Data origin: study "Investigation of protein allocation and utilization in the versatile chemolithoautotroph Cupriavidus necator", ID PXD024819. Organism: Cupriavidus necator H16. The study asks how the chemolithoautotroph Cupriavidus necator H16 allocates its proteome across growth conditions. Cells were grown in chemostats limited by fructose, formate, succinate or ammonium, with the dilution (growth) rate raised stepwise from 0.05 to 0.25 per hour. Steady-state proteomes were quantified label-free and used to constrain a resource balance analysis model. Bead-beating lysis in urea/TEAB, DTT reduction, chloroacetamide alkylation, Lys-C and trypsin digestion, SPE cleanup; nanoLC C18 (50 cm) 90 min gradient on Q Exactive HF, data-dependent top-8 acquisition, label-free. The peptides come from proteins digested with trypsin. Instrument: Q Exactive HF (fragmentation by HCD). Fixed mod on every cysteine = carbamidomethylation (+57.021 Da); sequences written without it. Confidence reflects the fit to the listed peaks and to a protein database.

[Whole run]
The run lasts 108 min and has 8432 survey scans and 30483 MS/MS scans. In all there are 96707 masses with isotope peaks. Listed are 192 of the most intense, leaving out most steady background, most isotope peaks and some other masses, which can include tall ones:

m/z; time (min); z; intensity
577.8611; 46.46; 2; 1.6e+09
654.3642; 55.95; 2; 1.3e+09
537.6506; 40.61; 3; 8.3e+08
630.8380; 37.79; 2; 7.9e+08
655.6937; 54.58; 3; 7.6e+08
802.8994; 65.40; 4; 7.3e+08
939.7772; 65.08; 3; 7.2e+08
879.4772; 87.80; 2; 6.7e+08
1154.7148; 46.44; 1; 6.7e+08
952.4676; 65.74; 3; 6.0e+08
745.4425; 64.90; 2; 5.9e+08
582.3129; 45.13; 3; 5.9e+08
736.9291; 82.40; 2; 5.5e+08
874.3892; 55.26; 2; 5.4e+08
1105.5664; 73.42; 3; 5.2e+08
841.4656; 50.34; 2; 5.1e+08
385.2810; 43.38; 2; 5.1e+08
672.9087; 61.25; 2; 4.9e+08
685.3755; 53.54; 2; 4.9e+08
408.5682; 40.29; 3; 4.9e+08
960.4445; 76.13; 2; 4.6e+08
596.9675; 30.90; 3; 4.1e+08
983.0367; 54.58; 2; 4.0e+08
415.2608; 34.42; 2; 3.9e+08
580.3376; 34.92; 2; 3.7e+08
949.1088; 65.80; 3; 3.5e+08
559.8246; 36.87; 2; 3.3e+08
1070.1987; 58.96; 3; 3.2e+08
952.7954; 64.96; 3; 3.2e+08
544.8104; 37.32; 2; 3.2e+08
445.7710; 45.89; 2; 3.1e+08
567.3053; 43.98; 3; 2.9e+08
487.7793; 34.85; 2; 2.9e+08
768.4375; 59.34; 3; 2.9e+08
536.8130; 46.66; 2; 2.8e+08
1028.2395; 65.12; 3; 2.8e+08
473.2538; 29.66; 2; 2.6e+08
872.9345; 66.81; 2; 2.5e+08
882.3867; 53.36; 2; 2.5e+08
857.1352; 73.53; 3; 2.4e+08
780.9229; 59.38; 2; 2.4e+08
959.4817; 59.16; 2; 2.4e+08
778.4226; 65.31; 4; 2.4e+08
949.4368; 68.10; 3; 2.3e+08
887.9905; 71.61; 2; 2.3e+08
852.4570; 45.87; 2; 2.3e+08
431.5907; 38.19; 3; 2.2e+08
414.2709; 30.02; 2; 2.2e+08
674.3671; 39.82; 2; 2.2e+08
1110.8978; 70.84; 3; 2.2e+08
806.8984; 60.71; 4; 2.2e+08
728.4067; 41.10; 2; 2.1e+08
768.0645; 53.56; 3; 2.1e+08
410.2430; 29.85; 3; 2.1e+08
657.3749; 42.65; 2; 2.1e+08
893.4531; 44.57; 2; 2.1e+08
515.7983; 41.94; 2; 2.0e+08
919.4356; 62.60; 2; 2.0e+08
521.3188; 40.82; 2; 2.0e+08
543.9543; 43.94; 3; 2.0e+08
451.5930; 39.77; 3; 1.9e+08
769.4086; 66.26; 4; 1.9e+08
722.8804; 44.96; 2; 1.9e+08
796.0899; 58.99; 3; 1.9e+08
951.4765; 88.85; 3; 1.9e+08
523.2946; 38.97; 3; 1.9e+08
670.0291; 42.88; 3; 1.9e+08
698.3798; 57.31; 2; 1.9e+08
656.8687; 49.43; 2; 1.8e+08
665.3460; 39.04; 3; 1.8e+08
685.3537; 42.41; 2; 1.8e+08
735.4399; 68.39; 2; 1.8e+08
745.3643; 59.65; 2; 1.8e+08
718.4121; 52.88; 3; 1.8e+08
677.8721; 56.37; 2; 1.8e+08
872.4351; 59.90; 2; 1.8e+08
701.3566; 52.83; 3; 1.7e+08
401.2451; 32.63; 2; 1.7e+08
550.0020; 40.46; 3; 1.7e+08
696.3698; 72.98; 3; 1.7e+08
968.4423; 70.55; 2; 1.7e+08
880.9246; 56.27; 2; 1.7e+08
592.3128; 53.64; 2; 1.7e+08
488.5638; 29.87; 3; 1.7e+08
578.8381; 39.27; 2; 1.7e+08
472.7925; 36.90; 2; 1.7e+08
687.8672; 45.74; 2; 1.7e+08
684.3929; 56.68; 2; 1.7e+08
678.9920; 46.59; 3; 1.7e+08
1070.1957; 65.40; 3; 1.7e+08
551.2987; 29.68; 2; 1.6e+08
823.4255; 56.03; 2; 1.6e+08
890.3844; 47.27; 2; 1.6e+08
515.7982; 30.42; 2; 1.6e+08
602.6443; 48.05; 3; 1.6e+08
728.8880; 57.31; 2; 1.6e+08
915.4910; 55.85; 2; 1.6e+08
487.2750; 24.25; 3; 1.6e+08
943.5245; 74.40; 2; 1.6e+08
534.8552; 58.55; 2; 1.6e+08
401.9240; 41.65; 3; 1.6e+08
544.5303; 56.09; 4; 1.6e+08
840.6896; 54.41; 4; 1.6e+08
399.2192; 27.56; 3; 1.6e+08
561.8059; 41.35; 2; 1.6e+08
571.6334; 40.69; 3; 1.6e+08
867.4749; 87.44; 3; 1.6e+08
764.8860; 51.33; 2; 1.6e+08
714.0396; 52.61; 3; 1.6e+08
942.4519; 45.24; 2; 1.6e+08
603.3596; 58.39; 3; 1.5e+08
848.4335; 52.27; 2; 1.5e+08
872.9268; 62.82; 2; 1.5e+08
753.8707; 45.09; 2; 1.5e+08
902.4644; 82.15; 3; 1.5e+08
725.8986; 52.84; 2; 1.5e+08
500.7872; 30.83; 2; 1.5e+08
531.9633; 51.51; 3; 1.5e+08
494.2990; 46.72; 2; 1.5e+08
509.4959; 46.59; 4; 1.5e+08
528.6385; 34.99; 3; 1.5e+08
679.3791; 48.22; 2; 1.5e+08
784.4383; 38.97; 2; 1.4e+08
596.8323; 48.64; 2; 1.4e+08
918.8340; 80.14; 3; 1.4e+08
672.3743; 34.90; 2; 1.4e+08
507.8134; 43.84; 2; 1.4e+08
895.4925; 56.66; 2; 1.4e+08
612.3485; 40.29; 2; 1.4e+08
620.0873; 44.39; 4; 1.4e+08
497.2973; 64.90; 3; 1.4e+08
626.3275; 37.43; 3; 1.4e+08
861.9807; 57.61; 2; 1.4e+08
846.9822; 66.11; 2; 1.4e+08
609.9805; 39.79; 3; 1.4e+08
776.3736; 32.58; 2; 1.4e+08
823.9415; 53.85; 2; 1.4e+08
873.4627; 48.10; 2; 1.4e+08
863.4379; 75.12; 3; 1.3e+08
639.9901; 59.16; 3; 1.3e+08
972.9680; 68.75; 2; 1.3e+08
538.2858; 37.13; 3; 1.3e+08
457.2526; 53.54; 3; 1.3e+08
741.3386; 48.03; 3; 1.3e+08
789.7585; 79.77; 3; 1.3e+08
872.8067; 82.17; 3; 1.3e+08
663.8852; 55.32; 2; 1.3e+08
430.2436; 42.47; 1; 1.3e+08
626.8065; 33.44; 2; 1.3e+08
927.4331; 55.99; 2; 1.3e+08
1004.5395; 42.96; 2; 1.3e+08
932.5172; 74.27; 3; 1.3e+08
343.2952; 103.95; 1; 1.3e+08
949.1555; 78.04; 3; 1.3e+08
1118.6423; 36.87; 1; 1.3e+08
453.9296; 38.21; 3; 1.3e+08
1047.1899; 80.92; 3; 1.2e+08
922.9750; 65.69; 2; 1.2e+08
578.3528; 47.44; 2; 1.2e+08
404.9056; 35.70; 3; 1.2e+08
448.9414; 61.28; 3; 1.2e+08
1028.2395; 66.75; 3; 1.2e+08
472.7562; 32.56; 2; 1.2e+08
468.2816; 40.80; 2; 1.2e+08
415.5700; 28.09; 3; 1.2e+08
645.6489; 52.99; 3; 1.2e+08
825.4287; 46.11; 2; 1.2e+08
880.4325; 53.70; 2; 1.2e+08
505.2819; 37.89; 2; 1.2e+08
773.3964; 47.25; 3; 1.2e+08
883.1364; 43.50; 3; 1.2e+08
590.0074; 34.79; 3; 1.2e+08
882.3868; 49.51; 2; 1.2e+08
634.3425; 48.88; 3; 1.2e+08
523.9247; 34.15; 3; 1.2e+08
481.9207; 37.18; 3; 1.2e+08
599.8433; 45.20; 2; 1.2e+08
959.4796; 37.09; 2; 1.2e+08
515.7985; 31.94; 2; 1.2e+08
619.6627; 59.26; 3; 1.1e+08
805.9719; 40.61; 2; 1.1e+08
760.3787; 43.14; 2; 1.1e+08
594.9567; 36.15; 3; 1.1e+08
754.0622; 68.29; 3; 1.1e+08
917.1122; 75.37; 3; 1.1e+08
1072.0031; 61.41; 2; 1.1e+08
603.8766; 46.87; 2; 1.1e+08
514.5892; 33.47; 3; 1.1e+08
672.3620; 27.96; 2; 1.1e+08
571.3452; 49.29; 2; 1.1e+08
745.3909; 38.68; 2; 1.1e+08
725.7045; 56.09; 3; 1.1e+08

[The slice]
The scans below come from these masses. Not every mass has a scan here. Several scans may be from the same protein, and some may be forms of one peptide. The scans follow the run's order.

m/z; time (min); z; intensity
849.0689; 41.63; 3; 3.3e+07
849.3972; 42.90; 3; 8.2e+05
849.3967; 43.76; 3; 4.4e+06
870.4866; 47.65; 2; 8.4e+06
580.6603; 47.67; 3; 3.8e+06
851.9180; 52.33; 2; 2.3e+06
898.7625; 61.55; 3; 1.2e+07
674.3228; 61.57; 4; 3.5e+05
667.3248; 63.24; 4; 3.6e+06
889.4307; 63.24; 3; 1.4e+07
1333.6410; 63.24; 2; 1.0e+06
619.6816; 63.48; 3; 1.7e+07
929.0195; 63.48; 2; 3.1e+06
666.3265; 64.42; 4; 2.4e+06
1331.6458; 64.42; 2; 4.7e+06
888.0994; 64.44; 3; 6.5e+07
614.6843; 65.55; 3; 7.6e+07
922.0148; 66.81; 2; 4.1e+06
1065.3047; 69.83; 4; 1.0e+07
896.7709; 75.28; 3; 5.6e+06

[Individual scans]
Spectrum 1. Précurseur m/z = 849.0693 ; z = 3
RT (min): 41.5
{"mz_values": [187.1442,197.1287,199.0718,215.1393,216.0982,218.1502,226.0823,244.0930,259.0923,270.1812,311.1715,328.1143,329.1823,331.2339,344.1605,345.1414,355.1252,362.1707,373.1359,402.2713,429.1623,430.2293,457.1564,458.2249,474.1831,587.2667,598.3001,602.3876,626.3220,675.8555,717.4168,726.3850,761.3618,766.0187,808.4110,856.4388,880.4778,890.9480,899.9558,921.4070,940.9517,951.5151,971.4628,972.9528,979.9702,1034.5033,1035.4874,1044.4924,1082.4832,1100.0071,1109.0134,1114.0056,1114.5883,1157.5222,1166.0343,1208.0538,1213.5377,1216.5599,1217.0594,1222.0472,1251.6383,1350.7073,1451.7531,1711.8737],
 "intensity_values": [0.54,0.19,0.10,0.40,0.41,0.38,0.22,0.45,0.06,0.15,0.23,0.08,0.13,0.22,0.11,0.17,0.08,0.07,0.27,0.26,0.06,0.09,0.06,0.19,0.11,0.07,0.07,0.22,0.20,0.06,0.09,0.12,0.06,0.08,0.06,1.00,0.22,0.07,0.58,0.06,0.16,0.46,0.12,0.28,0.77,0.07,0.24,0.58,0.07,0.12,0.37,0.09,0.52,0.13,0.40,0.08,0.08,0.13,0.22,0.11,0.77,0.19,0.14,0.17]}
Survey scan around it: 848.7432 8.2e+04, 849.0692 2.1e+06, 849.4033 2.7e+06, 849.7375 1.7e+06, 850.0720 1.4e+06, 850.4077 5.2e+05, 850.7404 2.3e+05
Top candidate: LTNEECSPYTVHYAYDTVALAK (very high)
Fragment matches: {"y15++": 856.4388, "y17++": 979.9702, "y11": 1251.6383, "y18++": 1044.4924, "y16++": 899.9558, "a2": 187.1442, "y10": 1114.5883, "y9": 951.5151, "int(NE)": 244.0930, "int(TN)": 216.0982, "y20++": 1166.0343, "b2": 215.1393, "y2": 218.1502, "y19++": 1109.0134, "int(NEE)": 373.1359, "y4": 402.2713, "y18-H2O++": 1035.4874, "b3-H2O": 311.1715, "int(NE-H2O)": 226.0823, "y6": 602.3876, "y3": 331.2339, "y8": 880.4778, "y21++ M+1": 1217.0594, "y11++": 626.3220, "y12": 1350.7073, "b4": 458.2249, "b2-H2O": 197.1287, "y15": 1711.8737, "int(TNE)": 345.1414, "y13": 1451.7531, "b3": 329.1823, "y20-NH3++": 1157.5222, "y21++": 1216.5599, "y19-H2O++": 1100.0071, "y17-NH3++": 971.4628, "y13++": 726.3850, "int(PYT-H2O)": 344.1605, "int(TNEE)": 474.1831, "y7": 717.4168, "a4": 430.2293, "y21-NH3++": 1208.0538, "int(NEE-H2O)": 355.1252, "b5": 587.2667, "int(PYTVH)": 598.3001, "y16-H2O++": 890.9480, "int(PYT)": 362.1707, "int(EE)": 259.0923, "y12++": 675.8555, "int(PYTVHY)": 761.3618}

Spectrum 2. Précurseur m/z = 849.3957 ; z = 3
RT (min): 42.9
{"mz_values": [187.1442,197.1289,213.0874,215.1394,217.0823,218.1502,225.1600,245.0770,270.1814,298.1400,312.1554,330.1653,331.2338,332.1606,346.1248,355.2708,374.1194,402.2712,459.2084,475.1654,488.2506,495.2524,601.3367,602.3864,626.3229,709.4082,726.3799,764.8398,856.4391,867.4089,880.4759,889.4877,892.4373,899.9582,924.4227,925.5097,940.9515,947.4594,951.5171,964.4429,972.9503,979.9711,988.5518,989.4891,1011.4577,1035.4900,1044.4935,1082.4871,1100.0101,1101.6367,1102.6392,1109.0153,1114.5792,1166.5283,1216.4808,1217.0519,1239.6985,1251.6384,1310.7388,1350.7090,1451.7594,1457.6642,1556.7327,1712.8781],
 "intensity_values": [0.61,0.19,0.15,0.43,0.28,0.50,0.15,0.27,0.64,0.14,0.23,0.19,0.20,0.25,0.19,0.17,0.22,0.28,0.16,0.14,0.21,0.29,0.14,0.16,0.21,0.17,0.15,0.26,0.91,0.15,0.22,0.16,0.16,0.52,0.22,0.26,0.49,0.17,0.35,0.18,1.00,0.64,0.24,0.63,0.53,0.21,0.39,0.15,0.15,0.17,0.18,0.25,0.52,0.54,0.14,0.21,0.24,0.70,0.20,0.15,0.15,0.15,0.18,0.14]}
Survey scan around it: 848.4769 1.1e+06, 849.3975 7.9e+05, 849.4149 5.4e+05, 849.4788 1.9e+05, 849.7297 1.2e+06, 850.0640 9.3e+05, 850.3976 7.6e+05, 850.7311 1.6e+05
Compared with scan 1, the neutral mass is about 0.98 Da heavier. Recurring here: scan 1's y12, y13, y13++, y15++, y16++, y17++, y18++ and y19++. Moved by the same mass, divided by the ion's charge: scan 1's b3 to 330.1653, b4 to 459.2084, y20++ to 1166.5283, y21++ to 1217.0519.
Top candidate: LTN(deam)EECSPYTVHYAYDTVALAK (very high)
Fragment matches: {"y15++": 856.4391, "y11": 1251.6384, "y17++": 979.9711, "a2": 187.1442, "y20++": 1166.5283, "y16++": 899.9582, "y10": 1114.5792, "y2": 218.1502, "b2": 215.1394, "y18++": 1044.4935, "y9": 951.5171, "int(TN(deam))": 217.0823, "y4": 402.2712, "int(N(deam)E)": 245.0770, "y19++": 1109.0153, "b3-H2O": 312.1554, "y8": 880.4759, "int(N(deam)EE)": 374.1194, "y11++": 626.3229, "y21++": 1217.0519, "y18-H2O++": 1035.4900, "y3": 331.2338, "b3": 330.1653, "int(TN(deam)E)": 346.1248, "b2-H2O": 197.1289, "b4": 459.2084, "y6": 602.3864, "y12": 1350.7090, "y13": 1451.7594, "y19-H2O++": 1100.0101, "y13++": 726.3799, "int(TN(deam)EE)": 475.1654}

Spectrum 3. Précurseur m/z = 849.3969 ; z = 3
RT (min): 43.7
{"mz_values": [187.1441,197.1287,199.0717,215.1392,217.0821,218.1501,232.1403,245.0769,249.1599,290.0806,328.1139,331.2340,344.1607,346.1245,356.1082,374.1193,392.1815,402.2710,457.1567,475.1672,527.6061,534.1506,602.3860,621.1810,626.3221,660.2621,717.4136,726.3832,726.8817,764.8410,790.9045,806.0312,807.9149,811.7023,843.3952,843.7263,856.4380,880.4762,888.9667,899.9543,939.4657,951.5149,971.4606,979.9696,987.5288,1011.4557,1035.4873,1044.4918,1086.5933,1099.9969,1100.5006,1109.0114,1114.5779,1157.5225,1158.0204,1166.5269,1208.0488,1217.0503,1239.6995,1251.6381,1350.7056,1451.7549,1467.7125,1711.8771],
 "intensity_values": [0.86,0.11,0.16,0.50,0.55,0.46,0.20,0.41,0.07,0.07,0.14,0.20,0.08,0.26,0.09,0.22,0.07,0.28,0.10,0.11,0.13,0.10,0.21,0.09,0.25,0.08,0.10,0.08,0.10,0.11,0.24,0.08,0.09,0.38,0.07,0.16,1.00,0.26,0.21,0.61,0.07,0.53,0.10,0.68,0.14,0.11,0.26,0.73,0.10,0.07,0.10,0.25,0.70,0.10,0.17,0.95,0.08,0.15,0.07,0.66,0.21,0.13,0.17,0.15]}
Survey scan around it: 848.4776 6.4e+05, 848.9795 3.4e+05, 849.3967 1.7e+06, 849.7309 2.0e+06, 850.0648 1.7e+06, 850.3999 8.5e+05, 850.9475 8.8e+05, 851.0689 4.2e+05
The same precursor as scan 2. The peaks in common include scan 2's y13++, y15++, y16++, y17++, y18++, y19++, y20++ and y21++.
Top candidate: LTN(deam)EECSPYTVHYAYDTVALAK (very high)
Fragment matches: {"y15++": 856.4380, "y20++": 1166.5269, "a2": 187.1441, "y18++": 1044.4918, "y10": 1114.5779, "y17++": 979.9696, "y11": 1251.6381, "y16++": 899.9543, "int(TN(deam))": 217.0821, "y9": 951.5149, "b2": 215.1392, "y2": 218.1501, "int(N(deam)E)": 245.0769, "y21+++": 811.7023, "y4": 402.2710, "int(TN(deam)E)": 346.1245, "y8": 880.4762, "y18-H2O++": 1035.4873, "y11++": 626.3221, "y19++": 1109.0114, "int(N(deam)EE)": 374.1193, "y12": 1350.7056, "y6": 602.3860, "y3": 331.2340, "y20-NH3++": 1158.0204, "int(TN(deam)-H2O)": 199.0717, "precursor-NH3+++": 843.7263, "y15": 1711.8771, "y21++": 1217.0503, "int(TN(deam)E-H2O)": 328.1139, "y13": 1451.7549, "b2-H2O": 197.1287, "int(TN(deam)EE)": 475.1672, "y13++ M+1": 726.8817, "int(N(deam)EEC)": 534.1506, "y17-NH3++": 971.4606, "y20-H2O++": 1157.5225, "y7": 717.4136, "y19-NH3++": 1100.5006, "int(N(deam)EE-H2O)": 356.1082, "y14++": 807.9149, "y13++": 726.3832, "y21-H2O++": 1208.0488, "precursor-H2O+++": 843.3952, "int(EC)": 290.0806, "y19-H2O++": 1099.9969}

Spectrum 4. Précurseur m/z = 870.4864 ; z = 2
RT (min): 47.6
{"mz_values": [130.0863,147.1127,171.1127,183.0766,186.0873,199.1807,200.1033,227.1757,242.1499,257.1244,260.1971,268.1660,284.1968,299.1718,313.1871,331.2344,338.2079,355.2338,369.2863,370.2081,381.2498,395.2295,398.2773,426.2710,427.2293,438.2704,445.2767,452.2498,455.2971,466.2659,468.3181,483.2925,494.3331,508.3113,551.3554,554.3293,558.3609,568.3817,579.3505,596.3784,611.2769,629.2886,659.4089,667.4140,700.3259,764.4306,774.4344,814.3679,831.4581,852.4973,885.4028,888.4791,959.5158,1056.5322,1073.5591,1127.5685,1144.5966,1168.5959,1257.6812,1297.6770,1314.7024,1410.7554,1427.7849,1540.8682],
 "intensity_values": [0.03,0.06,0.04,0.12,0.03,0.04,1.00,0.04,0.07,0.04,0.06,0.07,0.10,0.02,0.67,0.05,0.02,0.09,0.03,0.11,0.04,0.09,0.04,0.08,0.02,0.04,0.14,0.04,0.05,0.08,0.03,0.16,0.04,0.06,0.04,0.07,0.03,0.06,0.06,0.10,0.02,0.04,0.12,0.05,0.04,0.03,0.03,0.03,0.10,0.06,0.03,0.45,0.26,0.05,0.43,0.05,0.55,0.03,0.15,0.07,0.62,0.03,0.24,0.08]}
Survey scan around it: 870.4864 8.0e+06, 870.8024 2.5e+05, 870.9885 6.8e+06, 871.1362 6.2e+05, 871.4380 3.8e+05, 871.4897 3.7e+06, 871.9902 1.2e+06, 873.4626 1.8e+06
Top candidate: AQILGLANAGGDTINAIK (very high)
Fragment matches: {"b2": 200.1033, "b3": 313.1871, "y14": 1314.7024, "y12": 1144.5966, "y9": 888.4791, "y11": 1073.5591, "y10": 959.5158, "y15": 1427.7849, "b5": 483.2925, "y13": 1257.6812, "y4": 445.2767, "y6": 659.4089, "b2-NH3": 183.0766, "int(LANA)": 370.2081, "int(ILG)": 284.1968, "y8": 831.4581, "b6": 596.3784, "int(QIL)": 355.2338, "y16": 1540.8682, "b5-NH3": 466.2659, "b4": 426.2710, "int(QI)": 242.1499, "y14-NH3": 1297.6770, "b9": 852.4973, "y1": 147.1127, "y2": 260.1971, "a6": 568.3817, "b6-NH3": 579.3505, "a5": 455.2971, "y12-NH3": 1127.5685, "y11-NH3": 1056.5322, "b7": 667.4140, "y3": 331.2344, "int(IL)": 227.1757, "a4": 398.2773, "int(IL-CO)": 199.1807, "int(ANA)": 257.1244, "int(LG)": 171.1127, "y5": 558.3609, "y15-NH3": 1410.7554, "y1-NH3": 130.0863, "int(AN)": 186.0873, "y7": 774.4344, "b8-NH3": 764.4306, "int(LAN)": 299.1718}

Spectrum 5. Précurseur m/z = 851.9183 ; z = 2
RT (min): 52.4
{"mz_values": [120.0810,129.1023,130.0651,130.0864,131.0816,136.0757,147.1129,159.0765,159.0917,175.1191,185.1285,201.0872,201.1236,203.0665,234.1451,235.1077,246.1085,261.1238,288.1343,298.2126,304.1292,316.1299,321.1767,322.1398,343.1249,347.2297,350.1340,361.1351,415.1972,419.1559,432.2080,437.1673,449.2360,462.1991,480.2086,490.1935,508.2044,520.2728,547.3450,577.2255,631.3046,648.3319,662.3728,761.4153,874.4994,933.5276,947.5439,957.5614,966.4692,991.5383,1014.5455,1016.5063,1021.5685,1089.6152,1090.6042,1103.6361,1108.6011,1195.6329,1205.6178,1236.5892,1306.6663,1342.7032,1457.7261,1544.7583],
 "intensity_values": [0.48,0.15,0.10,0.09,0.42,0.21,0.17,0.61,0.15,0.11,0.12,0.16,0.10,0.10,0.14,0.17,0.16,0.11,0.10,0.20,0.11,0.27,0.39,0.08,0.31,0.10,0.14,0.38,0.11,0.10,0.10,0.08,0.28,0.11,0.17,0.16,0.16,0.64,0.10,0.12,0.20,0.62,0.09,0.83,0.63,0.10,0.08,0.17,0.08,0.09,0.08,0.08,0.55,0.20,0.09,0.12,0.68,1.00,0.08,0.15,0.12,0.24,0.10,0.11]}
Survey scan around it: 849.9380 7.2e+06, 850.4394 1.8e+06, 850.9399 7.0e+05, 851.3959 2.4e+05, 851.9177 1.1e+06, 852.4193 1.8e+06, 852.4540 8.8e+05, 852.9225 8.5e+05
Top candidate: SASDFSSFLLQAQSSK (very high)
Fragment matches: {"y11": 1195.6329, "y7": 761.4153, "y10": 1108.6011, "y5": 520.2728, "y8": 874.4994, "y6": 648.3319, "b2": 159.0765, "y9": 1021.5685, "immonium F": 120.0810, "a2": 131.0816, "y3": 321.1767, "b4": 361.1351, "b4-H2O": 343.1249, "y4": 449.2360, "y12": 1342.7032, "y6-NH3": 631.3046, "y1": 147.1129, "int(FS)": 235.1077, "a5": 480.2086, "b5-H2O": 490.1935, "b3": 246.1085, "b5": 508.2044, "b12-H2O": 1236.5892, "y1-H2O": 129.1023, "int(SDF)": 350.1340, "y2": 234.1451, "b6-H2O": 577.2255, "int(QAQS)": 415.1972, "int(FSS-H2O)": 304.1292, "y14": 1544.7583, "int(SD)": 203.0665, "y13": 1457.7261, "y4-NH3": 432.2080, "y1-NH3": 130.0864, "int(SDFS)": 437.1673, "int(FSS)": 322.1398}

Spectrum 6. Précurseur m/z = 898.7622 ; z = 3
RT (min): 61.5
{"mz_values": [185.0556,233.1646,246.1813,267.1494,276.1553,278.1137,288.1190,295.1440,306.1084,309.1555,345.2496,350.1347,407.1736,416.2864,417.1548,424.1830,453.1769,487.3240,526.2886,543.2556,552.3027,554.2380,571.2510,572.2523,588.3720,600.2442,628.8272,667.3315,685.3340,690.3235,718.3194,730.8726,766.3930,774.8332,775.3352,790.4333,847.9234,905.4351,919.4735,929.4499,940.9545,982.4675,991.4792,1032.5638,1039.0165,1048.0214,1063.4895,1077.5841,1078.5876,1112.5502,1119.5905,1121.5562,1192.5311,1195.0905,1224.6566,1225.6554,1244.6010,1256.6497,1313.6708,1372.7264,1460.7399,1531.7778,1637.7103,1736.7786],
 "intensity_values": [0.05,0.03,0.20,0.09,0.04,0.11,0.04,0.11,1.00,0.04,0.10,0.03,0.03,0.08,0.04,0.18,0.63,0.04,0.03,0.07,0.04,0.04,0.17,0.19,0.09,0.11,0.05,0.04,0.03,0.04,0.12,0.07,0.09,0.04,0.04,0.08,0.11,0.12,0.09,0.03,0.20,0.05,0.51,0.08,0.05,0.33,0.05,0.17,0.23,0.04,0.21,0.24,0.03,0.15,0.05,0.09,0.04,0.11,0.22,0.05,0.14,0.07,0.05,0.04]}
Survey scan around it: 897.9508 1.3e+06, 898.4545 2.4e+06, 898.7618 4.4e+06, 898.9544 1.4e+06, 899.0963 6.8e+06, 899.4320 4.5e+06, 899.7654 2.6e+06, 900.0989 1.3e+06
Top candidate: SW(diox)FFLTADYAFGHSLESDTAAVVK (high)
Fragment matches: {"b2": 306.1084, "b3": 453.1769, "y19++": 991.4792, "y20++": 1048.0214, "y21++": 1121.5562, "y13": 1313.6708, "y11": 1119.5905, "y18++": 940.9545, "y2": 246.1813, "a4": 572.2523, "y22++": 1195.0905, "y14": 1460.7399, "y17++": 905.4351, "b4": 600.2442, "int(FF)": 295.1440, "a2": 278.1137, "y16++": 847.9234, "y12": 1256.6497, "y3": 345.2496, "y9": 919.4735, "y15++": 766.3930, "y6": 588.3720, "int(FF-CO)": 267.1494, "y10": 1032.5638, "y4": 416.2864, "y8": 790.4333, "y15": 1531.7778, "y14++": 730.8726, "y20-H2O++": 1039.0165, "y12++": 628.8272, "y19-H2O++": 982.4675, "int(TAD)": 288.1190, "y5": 487.3240, "y21-H2O++": 1112.5502, "int(ADY)": 350.1347}

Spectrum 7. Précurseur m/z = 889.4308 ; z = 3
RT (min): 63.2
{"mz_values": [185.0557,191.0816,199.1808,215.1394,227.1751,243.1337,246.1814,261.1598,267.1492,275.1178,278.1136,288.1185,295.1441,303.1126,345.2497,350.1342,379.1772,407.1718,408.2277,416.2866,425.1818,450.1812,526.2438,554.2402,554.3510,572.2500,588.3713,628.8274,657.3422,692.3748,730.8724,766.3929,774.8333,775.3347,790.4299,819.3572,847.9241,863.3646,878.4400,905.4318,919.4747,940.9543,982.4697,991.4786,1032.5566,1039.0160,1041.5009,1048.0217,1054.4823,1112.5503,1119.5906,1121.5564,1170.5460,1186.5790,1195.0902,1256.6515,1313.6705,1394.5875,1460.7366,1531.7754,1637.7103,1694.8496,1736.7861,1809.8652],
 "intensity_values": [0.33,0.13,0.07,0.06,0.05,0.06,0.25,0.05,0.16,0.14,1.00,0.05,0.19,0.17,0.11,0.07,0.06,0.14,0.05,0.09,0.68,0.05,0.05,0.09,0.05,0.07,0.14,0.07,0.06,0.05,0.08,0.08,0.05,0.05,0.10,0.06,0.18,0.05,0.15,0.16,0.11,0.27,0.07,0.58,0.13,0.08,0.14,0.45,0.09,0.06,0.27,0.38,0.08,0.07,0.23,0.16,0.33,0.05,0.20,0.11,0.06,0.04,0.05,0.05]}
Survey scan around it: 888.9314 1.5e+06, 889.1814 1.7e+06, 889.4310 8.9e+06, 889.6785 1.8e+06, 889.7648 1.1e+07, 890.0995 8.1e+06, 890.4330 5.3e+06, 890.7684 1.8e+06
Relative to scan 6, this peptide measures about 27.99 Da lighter. The peaks in common include that scan's y15++, y16++, y17++, y18++, y19++, y20++, y21++ and y22++. Shifted by that mass: scan 6's b2 to 278.1136, b3 to 425.1818, b4 to 572.2500.
Top candidate: SW(kyn)FFLTADYAFGHSLESDTAAVVK (high)
Fragment matches: {"b2": 278.1136, "b3": 425.1818, "y19++": 991.4786, "y20++": 1048.0217, "y21++": 1121.5564, "y13": 1313.6705, "y18++": 940.9543, "y11": 1119.5906, "y2": 246.1814, "y22++": 1195.0902, "y14": 1460.7366, "int(FF)": 295.1441, "y16++": 847.9241, "y17++": 905.4318, "y12": 1256.6515, "int(FF-CO)": 267.1492, "b3-H2O": 407.1718, "y6": 588.3713, "y10": 1032.5566, "y3": 345.2497, "y9": 919.4747, "y15": 1531.7754, "y8": 790.4299, "b4-H2O": 554.2402, "y4": 416.2866, "y14++": 730.8724, "y20-H2O++": 1039.0160, "y15++": 766.3929, "b4": 572.2500, "y19-H2O++": 982.4697, "y12++": 628.8274, "int(ADY)": 350.1342, "y22-NH3++": 1186.5790, "int(LT)": 215.1394, "y13++": 657.3422, "int(LE)": 243.1337, "y21-H2O++": 1112.5503, "int(FFL)": 408.2277, "y17": 1809.8652, "int(FL)": 261.1598, "int(TAD)": 288.1185, "y16": 1694.8496}

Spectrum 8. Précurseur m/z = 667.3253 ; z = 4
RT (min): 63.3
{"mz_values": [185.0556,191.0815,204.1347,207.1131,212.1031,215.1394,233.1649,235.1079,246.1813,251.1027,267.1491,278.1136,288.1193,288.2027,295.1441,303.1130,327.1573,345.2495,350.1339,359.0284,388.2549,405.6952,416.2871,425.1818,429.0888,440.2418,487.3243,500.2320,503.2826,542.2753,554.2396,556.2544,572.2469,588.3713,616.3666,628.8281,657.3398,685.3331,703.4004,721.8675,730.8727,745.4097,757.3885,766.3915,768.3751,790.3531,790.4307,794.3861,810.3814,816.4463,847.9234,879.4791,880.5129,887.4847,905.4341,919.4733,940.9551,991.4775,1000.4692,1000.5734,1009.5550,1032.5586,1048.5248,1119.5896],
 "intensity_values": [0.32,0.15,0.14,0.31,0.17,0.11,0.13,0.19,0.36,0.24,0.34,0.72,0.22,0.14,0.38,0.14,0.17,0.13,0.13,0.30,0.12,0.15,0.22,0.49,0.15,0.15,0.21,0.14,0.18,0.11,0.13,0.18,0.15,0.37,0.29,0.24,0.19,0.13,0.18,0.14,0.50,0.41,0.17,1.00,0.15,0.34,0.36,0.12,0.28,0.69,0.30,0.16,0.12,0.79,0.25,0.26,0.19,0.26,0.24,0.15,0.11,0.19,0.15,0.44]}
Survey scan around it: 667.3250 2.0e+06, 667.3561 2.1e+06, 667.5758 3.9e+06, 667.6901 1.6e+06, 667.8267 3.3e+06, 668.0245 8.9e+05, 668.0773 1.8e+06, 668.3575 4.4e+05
Same neutral mass as scan 7, at another charge and at about the same time. Recurring here: that scan's y12++, y13++, y14++, y15++, y16++, y17++, y18++ and y19++.
Top candidate: SW(kyn)FFLTADYAFGHSLESDTAAVVK (high)
Fragment matches: {"y15++": 766.3915, "b2": 278.1136, "y14++": 730.8727, "b3": 425.1818, "y11": 1119.5896, "int(FF)": 295.1441, "y6": 588.3713, "y2": 246.1813, "y8": 790.4307, "int(FF-CO)": 267.1491, "int(YA-CO)": 207.1131, "y16++": 847.9234, "y19++": 991.4775, "y9": 919.4733, "y17++": 905.4341, "y12++": 628.8281, "y4": 416.2871, "int(TAD)": 288.1193, "y5": 487.3243, "y13++": 657.3398, "int(YA)": 235.1079, "y18++": 940.9551, "y10": 1032.5586, "y7": 703.4004, "y15-H2O++": 757.3885, "b6-H2O": 768.3751, "b4": 572.2469, "y14-H2O++": 721.8675, "b5": 685.3331, "b4-H2O": 554.2396, "y3": 345.2495, "int(ADY)": 350.1339, "int(LT)": 215.1394}

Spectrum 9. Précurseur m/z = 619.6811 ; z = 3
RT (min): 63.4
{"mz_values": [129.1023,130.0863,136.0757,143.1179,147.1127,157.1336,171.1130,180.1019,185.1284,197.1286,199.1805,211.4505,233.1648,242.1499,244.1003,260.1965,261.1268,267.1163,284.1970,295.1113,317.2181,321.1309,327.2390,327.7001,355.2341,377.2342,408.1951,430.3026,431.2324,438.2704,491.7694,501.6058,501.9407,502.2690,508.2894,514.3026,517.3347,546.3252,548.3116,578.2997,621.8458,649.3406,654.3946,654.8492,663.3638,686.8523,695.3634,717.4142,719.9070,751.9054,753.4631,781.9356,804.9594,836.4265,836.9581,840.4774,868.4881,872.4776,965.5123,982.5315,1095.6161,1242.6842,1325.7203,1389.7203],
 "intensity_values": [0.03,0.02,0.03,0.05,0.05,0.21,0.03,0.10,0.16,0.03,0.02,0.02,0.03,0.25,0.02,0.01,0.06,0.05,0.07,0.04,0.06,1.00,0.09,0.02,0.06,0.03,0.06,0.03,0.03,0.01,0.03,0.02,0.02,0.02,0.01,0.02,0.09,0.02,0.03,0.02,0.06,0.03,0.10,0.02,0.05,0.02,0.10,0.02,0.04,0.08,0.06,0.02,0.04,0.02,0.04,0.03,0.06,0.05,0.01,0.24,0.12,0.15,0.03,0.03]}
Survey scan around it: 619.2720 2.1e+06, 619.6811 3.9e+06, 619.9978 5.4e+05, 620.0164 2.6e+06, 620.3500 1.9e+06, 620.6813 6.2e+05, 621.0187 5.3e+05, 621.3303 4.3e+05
Top candidate: IAGLLM(ox)FINDVHSLGLK (very high)
Fragment matches: {"b3": 242.1499, "y9": 982.5315, "a2": 157.1336, "b2": 185.1284, "y11": 1242.6842, "y10": 1095.6161, "y12++": 695.3634, "y6": 654.3946, "a4": 327.2390, "y5": 517.3347, "y13++": 751.9054, "int(GLL)": 284.1970, "y3": 317.2181, "y7": 753.4631, "b4": 355.2341, "y11++": 621.8458, "int(LM(ox)F)": 408.1951, "y8": 868.4881, "int(LM(ox))": 261.1268, "int(GL-CO)": 143.1179, "y12-CH4SO++": 663.3638, "int(M(ox)F-CO)": 267.1163, "y1": 147.1127, "y16++": 872.4776, "y13-CH4SO++": 719.9070, "int(M(ox)F)": 295.1113, "y15++": 836.9581, "y15-CH4SO++": 804.9594, "y10++": 548.3116, "y12": 1389.7203, "int(GLLM(ox))": 431.2324, "y4": 430.3026, "y1-H2O": 129.1023, "int(GL)": 171.1130, "y16-CH4SO++": 840.4774, "y7++": 377.2342, "y9++": 491.7694, "y12-CH4SO": 1325.7203, "y1-NH3": 130.0863, "y6++": 327.7001, "y12-NH3++": 686.8523, "y9-NH3": 965.5123, "y2": 260.1965}

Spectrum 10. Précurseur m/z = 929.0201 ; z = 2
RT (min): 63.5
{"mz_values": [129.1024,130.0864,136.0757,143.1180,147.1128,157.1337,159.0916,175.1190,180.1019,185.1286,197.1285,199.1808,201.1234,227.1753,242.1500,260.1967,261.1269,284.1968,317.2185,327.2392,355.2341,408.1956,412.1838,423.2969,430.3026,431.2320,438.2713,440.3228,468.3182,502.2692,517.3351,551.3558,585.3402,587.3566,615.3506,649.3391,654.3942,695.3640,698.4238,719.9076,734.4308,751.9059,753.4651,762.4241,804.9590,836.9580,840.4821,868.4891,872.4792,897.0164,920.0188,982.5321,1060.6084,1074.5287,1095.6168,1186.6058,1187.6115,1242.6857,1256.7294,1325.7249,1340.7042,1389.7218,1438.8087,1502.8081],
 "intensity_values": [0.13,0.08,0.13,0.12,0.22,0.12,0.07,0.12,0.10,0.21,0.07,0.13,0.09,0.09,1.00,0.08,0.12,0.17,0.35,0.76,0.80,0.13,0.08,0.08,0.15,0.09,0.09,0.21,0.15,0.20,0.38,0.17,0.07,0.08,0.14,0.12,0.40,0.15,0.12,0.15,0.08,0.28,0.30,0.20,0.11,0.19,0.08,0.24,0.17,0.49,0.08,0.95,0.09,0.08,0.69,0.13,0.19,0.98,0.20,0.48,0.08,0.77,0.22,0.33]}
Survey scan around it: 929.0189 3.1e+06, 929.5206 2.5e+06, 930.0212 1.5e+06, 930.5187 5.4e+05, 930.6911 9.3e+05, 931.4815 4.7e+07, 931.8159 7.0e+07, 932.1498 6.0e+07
Same neutral mass as scan 9, at another charge and at about the same time. Shared peaks include scan 9's y9, y10, y11, y12, y12++, y13++, y15++ and y16++.
Top candidate: IAGLLM(ox)FINDVHSLGLK (very high)
Fragment matches: {"b3": 242.1500, "y11": 1242.6857, "y9": 982.5321, "b4": 355.2341, "y12": 1389.7218, "a4": 327.2392, "y10": 1095.6168, "precursor-CH4SO++": 897.0164, "y12-CH4SO": 1325.7249, "y6": 654.3942, "y5": 517.3351, "y3": 317.2185, "y13": 1502.8081, "y7": 753.4651, "y13++": 751.9059, "y8": 868.4891, "y13-CH4SO": 1438.8087, "y1": 147.1128, "b2": 185.1286, "a5": 440.3228, "b7": 762.4241, "y15++": 836.9580, "int(GLL)": 284.1968, "b6-CH4SO": 551.3558, "y16++": 872.4792, "y13-CH4SO++": 719.9076, "y12++": 695.3640, "b5": 468.3182, "y4": 430.3026, "b6": 615.3506, "y1-H2O": 129.1024, "int(LL-CO)": 199.1808, "int(LM(ox)F)": 408.1956, "int(LM(ox))": 261.1269, "b7-CH4SO": 698.4238, "a2": 157.1337, "y15-CH4SO++": 804.9590, "int(SL)": 201.1234, "int(LL)": 227.1753, "int(GLLM(ox))": 431.2320, "y1-NH3": 130.0864, "y16-CH4SO++": 840.4821, "b12": 1340.7042, "a6": 587.3566, "a7": 734.4308, "y2": 260.1967, "precursor-H2O++": 920.0188}

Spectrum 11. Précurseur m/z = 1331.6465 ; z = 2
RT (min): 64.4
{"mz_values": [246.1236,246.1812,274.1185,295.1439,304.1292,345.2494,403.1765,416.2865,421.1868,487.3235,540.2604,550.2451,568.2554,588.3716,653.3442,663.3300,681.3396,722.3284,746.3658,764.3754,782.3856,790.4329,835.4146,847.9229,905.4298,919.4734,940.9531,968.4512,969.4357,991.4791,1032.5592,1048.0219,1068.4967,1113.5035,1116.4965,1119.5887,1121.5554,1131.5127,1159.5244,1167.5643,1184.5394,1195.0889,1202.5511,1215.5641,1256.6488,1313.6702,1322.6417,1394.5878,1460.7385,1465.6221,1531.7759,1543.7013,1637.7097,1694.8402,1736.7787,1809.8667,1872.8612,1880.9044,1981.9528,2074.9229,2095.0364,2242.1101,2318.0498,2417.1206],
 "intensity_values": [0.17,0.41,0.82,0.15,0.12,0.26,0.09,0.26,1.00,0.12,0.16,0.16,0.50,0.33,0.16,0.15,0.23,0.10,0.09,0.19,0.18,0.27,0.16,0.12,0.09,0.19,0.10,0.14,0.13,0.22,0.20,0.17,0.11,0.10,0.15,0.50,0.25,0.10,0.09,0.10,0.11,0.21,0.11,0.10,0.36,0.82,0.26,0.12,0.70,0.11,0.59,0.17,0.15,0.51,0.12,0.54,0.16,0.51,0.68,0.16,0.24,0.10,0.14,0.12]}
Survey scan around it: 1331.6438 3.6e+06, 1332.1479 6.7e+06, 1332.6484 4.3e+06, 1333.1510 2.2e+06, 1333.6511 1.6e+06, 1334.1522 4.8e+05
Relative to scan 7, this peptide measures about 3.99 Da lighter. Shared peaks include that scan's y16++, y17, y17++, y18++, y19++, y20++, y21++ and y22++. Moved by the same mass: scan 7's b2 to 274.1185, b3 to 421.1868, b4 to 568.2554.
Top candidate: SWFFLTADYAFGHSLESDTAAVVK (very high)
Fragment matches: {"b3": 421.1868, "b2": 274.1185, "y13": 1313.6702, "y14": 1460.7385, "y19": 1981.9528, "y15": 1531.7759, "y17": 1809.8667, "y16": 1694.8402, "y18": 1880.9044, "b4": 568.2554, "y11": 1119.5887, "y2": 246.1812, "y12": 1256.6488, "y6": 588.3716, "y8": 790.4329, "y3": 345.2494, "precursor-H2O++": 1322.6417, "y4": 416.2865, "y21++": 1121.5554, "y20": 2095.0364, "b5": 681.3396, "y19++": 991.4791, "y22++": 1195.0889, "y10": 1032.5592, "y9": 919.4734, "b6-H2O": 764.3754, "b6": 782.3856, "b13": 1543.7013, "a2": 246.1236, "y20++": 1048.0219, "a4": 540.2604, "b7-H2O": 835.4146, "b4-H2O": 550.2451, "a5": 653.3442, "b18": 2074.9229, "b16": 1872.8612, "b5-H2O": 663.3300, "int(FF)": 295.1439, "b8": 968.4512, "b21": 2318.0498, "y5": 487.3235, "b22": 2417.1206, "y16++": 847.9229, "b10": 1202.5511, "b10-H2O": 1184.5394, "y21": 2242.1101, "y18++": 940.9531, "b9-H2O": 1113.5035, "b9": 1131.5127, "b21++": 1159.5244, "y17++": 905.4298, "b3-H2O": 403.1765}

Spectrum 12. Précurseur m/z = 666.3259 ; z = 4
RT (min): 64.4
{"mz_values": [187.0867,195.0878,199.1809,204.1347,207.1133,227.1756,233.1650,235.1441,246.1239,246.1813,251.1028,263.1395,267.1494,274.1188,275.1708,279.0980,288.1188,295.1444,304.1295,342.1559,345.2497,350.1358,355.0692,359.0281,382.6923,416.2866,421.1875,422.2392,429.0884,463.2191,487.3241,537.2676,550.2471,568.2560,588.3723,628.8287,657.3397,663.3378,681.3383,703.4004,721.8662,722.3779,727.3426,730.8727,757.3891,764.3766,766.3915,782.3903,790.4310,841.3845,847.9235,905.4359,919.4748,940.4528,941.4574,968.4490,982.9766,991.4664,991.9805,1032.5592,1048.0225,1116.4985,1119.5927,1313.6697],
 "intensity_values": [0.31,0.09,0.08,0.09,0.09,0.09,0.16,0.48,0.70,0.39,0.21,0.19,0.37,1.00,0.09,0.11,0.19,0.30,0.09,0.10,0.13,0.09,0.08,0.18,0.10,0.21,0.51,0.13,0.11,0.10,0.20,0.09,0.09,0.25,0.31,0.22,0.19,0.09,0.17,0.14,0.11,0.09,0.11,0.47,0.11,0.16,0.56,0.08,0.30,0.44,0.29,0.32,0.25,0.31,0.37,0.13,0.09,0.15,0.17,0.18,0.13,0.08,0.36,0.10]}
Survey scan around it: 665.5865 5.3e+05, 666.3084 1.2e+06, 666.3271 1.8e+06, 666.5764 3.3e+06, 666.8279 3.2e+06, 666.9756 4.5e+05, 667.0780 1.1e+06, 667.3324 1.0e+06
Same neutral mass as scan 11, in a different charge state and at about the same time. Recurring here: that scan's y8, y9, y10, y11, y13, y16++, y17++ and y20++.
Top candidate: SWFFLTADYAFGHSLESDTAAVVK (very high)
Fragment matches: {"b2": 274.1188, "a2": 246.1239, "y15++": 766.3915, "b3": 421.1875, "y14++": 730.8727, "y2": 246.1813, "a8 M+1": 941.4574, "int(FF-CO)": 267.1494, "y11": 1119.5927, "y17++": 905.4359, "a8": 940.4528, "y6": 588.3723, "int(FF)": 295.1444, "y8": 790.4310, "y16++": 847.9235, "b4": 568.2560, "y9": 919.4748, "y12++": 628.8287, "int(DY-CO)": 251.1028, "y4": 416.2866, "y5": 487.3241, "int(TAD)": 288.1188, "y13++": 657.3397, "y10": 1032.5592, "b5": 681.3383, "b6-H2O": 764.3766, "y7": 703.4004, "y3": 345.2497, "y20++": 1048.0225, "b8": 968.4490, "y15-H2O++": 757.3891, "y14-H2O++": 721.8662, "int(DY)": 279.0980, "y13": 1313.6697, "int(FGH)": 342.1559, "int(GH)": 195.0878, "int(ADY)": 350.1358, "b4-H2O": 550.2471, "b6": 782.3903}

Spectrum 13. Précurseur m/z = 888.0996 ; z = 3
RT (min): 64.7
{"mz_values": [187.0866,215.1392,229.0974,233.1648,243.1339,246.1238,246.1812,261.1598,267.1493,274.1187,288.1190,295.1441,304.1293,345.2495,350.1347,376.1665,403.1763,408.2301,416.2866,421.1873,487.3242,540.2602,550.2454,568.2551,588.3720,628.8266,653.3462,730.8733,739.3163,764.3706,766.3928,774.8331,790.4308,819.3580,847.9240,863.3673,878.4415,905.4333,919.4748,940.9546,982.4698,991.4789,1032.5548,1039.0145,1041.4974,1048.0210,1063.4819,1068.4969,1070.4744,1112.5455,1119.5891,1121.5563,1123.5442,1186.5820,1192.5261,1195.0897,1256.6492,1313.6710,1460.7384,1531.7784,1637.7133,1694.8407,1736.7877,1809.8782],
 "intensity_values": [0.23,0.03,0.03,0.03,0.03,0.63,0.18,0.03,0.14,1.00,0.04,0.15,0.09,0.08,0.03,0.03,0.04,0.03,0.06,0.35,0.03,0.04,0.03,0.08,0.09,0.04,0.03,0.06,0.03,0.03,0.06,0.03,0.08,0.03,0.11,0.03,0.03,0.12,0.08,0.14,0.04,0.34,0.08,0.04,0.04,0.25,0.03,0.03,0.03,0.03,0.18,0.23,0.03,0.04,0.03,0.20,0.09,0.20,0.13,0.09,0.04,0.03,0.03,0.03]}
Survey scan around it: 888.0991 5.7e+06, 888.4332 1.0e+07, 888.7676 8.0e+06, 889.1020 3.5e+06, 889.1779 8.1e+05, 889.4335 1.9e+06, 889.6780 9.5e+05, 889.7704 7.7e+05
Same neutral mass as scan 11, at another charge and at about the same time. The peaks in common include scan 11's y16++, y17, y17++, y18++, y19++, y20++, y21++ and y22++.
Top candidate: SWFFLTADYAFGHSLESDTAAVVK (very high)
Fragment matches: {"b2": 274.1187, "a2": 246.1238, "b3": 421.1873, "y19++": 991.4789, "y20++": 1048.0210, "y21++": 1121.5563, "y13": 1313.6710, "y22++": 1195.0897, "y11": 1119.5891, "y2": 246.1812, "int(FF)": 295.1441, "y18++": 940.9546, "int(FF-CO)": 267.1493, "y14": 1460.7384, "y17++": 905.4333, "y16++": 847.9240, "y12": 1256.6492, "y6": 588.3720, "y15": 1531.7784, "y10": 1032.5548, "y3": 345.2495, "y9": 919.4748, "b4": 568.2551, "y8": 790.4308, "y4": 416.2866, "y15++": 766.3928, "y14++": 730.8733, "y22-NH3++": 1186.5820, "int(TAD)": 288.1190, "y12++": 628.8266, "a4": 540.2602, "y19-H2O++": 982.4698, "y20-H2O++": 1039.0145, "b3-H2O": 403.1763, "int(FL-CO)": 233.1648, "int(ADY)": 350.1347, "int(FL)": 261.1598, "int(FFL)": 408.2301, "y17": 1809.8782, "y21-H2O++": 1112.5455, "b4-H2O": 550.2454, "int(LT)": 215.1392, "int(LE)": 243.1339, "b6-H2O": 764.3706, "y5": 487.3242, "y16": 1694.8407}

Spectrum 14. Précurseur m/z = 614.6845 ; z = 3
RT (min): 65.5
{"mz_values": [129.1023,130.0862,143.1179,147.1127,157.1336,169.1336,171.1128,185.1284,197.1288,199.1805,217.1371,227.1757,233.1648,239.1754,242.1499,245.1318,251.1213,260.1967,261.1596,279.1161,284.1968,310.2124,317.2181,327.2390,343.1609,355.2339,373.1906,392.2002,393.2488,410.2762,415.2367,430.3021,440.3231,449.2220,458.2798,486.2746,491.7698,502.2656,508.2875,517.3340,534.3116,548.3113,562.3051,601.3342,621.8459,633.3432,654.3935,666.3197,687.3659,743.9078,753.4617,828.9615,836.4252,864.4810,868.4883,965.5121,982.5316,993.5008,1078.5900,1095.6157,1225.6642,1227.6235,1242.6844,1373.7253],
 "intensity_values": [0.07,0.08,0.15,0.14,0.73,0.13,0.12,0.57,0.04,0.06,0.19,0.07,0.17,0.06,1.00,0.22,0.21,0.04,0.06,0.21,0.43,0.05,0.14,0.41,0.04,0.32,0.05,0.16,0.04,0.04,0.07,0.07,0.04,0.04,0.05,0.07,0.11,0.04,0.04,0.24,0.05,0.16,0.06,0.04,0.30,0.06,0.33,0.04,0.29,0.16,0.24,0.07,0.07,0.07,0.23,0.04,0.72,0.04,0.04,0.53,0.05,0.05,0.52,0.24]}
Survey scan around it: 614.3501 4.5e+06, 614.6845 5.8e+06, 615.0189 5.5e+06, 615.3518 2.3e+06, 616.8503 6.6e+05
Top candidate: IAGLLMFINDVHSLGLK picked at isotope +1 (very high)
Fragment matches: {"b3": 242.1499, "a2": 157.1336, "y9": 982.5316, "b2": 185.1284, "y10": 1095.6157, "y11": 1242.6844, "int(GLL)": 284.1968, "a4": 327.2390, "y6": 654.3935, "b4": 355.2339, "y11++": 621.8459, "y12++": 687.3659, "y5": 517.3340, "y12": 1373.7253, "y7": 753.4617, "y8": 868.4883, "int(LM)": 245.1318, "int(MF-CO)": 251.1213, "int(MF)": 279.1161, "int(LM-CO)": 217.1371, "int(FI-CO)": 233.1648, "y13++": 743.9078, "y10++": 548.3113, "int(LMF)": 392.2002, "int(GL-CO)": 143.1179, "y3": 317.2181, "y1": 147.1127, "int(GL)": 171.1128, "y9++": 491.7698, "y1-NH3": 130.0862, "y15++": 828.9615, "int(GLLM)": 415.2367, "y1-H2O": 129.1023, "int(LL)": 227.1757, "y4": 430.3021, "y16++": 864.4810, "int(LL-CO)": 199.1805, "int(FI)": 261.1596, "y11-NH3": 1225.6642, "y9-NH3": 965.5121, "y10-NH3": 1078.5900, "y2": 260.1967, "int(IND)": 343.1609}

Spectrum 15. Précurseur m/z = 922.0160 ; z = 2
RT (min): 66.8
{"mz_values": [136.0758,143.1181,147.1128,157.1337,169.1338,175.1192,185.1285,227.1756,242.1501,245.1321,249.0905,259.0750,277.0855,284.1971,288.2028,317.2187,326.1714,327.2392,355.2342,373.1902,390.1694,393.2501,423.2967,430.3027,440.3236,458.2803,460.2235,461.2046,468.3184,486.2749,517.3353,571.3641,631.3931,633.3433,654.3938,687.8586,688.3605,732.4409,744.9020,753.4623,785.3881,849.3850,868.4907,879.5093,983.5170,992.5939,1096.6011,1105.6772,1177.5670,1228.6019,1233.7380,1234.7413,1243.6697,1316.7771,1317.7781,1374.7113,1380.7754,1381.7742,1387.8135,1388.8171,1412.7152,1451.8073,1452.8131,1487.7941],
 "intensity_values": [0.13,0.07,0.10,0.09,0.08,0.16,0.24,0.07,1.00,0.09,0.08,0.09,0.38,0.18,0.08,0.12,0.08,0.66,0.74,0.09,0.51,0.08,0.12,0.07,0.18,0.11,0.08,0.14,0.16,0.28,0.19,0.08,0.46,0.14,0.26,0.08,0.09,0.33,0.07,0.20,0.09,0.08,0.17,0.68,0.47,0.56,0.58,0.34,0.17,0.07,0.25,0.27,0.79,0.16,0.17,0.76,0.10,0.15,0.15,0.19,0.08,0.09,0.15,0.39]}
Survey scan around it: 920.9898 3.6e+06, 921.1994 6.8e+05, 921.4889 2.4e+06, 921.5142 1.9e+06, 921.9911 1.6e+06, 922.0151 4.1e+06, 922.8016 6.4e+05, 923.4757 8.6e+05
Top candidate: IAGLLMFIN(deam)DVHSLGLK picked at isotope +1 (high)
Fragment matches: {"b3": 242.1501, "y11": 1243.6697, "y12": 1374.7113, "b4": 355.2342, "a4": 327.2392, "y10": 1096.6011, "y9": 983.5170, "y13": 1487.7941, "y6": 654.3938, "b2": 185.1285, "y7": 753.4623, "y5": 517.3353, "a5": 440.3236, "int(GLL)": 284.1971, "y8": 868.4907, "b5": 468.3184, "y3": 317.2187, "y1": 147.1128, "y12++ M+1": 688.3605, "a2": 157.1337, "int(LM)": 245.1321, "b13": 1412.7152, "y12++": 687.8586, "int(LL)": 227.1756, "y4": 430.3027}

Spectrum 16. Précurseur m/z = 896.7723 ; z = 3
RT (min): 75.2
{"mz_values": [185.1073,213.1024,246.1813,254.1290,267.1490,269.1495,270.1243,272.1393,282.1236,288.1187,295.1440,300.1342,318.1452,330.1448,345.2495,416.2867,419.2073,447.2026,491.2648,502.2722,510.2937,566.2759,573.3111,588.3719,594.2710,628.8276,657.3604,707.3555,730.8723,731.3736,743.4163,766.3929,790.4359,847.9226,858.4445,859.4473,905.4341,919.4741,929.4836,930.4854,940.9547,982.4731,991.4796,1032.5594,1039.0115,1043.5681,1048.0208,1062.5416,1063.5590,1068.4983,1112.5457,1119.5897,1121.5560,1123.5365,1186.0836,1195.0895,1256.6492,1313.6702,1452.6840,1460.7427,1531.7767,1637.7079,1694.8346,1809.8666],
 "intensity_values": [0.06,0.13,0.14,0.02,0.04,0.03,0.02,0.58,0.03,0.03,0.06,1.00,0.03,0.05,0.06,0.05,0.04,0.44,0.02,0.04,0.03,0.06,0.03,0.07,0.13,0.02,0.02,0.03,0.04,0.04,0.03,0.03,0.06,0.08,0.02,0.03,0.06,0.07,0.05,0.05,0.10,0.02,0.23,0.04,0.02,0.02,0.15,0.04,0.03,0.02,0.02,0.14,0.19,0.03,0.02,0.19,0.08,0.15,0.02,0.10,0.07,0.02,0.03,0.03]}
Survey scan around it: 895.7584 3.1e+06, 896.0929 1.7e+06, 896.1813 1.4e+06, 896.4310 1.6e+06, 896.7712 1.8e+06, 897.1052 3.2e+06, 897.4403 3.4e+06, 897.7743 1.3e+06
Relative to scan 11, the neutral mass is about 26.02 Da heavier. Recurring here: that scan's y16++, y17, y17++, y18++, y19++, y20++, y21++ and y22++. Shifted by that mass: scan 11's b2 to 300.1342, b3 to 447.2026, b4 to 594.2710, b5 to 707.3555.
Top candidate: (+26)-SWFFLTADYAFGHSLESDTAAVVK (high)
Fragment matches: {"b2": 300.1342, "a2": 272.1393, "b3": 447.2026, "y19++": 991.4796, "y22++": 1195.0895, "y21++": 1121.5560, "y20++": 1048.0208, "y13": 1313.6702, "y11": 1119.5897, "y2": 246.1813, "b4": 594.2710, "y18++": 940.9547, "y14": 1460.7427, "y16++": 847.9226, "y12": 1256.6492, "y6": 588.3719, "y15": 1531.7767, "y9": 919.4741, "y17++": 905.4341, "y3": 345.2495, "y8": 790.4359, "int(FF)": 295.1440, "a4": 566.2759, "y4": 416.2867, "y10": 1032.5594, "y14++ M+1": 731.3736, "int(FF-CO)": 267.1490, "a3": 419.2073, "y14++": 730.8723, "b5": 707.3555, "y15++": 766.3929, "int(TAD)": 288.1187, "b2-H2O": 282.1236, "y17": 1809.8666, "y16": 1694.8346, "y22-H2O++": 1186.0836, "y12++": 628.8276, "y21-H2O++": 1112.5457, "y19-H2O++": 982.4731, "y20-H2O++": 1039.0115}

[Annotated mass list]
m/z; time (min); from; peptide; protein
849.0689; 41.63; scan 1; LTNEECSPYTVHYAYDTVALAK; ABC transporter substrate-binding protein (Q0K5K4)
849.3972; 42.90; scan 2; LTN(deam)EECSPYTVHYAYDTVALAK; ABC transporter substrate-binding protein (Q0K5K4)
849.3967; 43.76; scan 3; LTN(deam)EECSPYTVHYAYDTVALAK; ABC transporter substrate-binding protein (Q0K5K4)
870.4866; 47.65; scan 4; AQILGLANAGGDTINAIK; ABC transporter substrate-binding protein (Q0K5K4)
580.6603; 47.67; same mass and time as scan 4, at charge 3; AQILGLANAGGDTINAIK; ABC transporter substrate-binding protein (Q0K5K4)
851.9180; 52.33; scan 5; SASDFSSFLLQAQSSK; ABC transporter substrate-binding protein (Q0K5K4)
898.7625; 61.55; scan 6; SW(diox)FFLTADYAFGHSLESDTAAVVK; ABC transporter substrate-binding protein (Q0K5K4)
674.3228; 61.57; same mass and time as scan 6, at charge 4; SW(diox)FFLTADYAFGHSLESDTAAVVK; ABC transporter substrate-binding protein (Q0K5K4)
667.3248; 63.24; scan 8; SW(kyn)FFLTADYAFGHSLESDTAAVVK; ABC transporter substrate-binding protein (Q0K5K4)
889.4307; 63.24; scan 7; SW(kyn)FFLTADYAFGHSLESDTAAVVK; ABC transporter substrate-binding protein (Q0K5K4)
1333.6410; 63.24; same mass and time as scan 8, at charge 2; SW(kyn)FFLTADYAFGHSLESDTAAVVK; ABC transporter substrate-binding protein (Q0K5K4)
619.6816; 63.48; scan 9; IAGLLM(ox)FINDVHSLGLK; ABC transporter substrate-binding protein (Q0K5K4)
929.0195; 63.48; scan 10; IAGLLM(ox)FINDVHSLGLK; ABC transporter substrate-binding protein (Q0K5K4)
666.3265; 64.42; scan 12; SWFFLTADYAFGHSLESDTAAVVK; ABC transporter substrate-binding protein (Q0K5K4)
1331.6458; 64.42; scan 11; SWFFLTADYAFGHSLESDTAAVVK; ABC transporter substrate-binding protein (Q0K5K4)
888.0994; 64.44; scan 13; SWFFLTADYAFGHSLESDTAAVVK; ABC transporter substrate-binding protein (Q0K5K4)
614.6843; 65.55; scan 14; IAGLLMFINDVHSLGLK picked at isotope +1; ABC transporter substrate-binding protein (Q0K5K4)
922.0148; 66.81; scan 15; IAGLLMFIN(deam)DVHSLGLK picked at isotope +1; ABC transporter substrate-binding protein (Q0K5K4)
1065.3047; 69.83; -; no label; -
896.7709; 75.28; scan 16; (+26)-SWFFLTADYAFGHSLESDTAAVVK; ABC transporter substrate-binding protein (Q0K5K4)

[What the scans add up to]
- Scans 1, 2, 3, 4, 5, 6, 7, 8, 9, 10, 11, 12, 13, 14, 15 and 16: 5 peptides of ABC transporter substrate-binding protein (H16_A3660, Q0K5K4). These scans cover residues 134-155, 168-191, 206-239 and 252-268 of its 402 residues.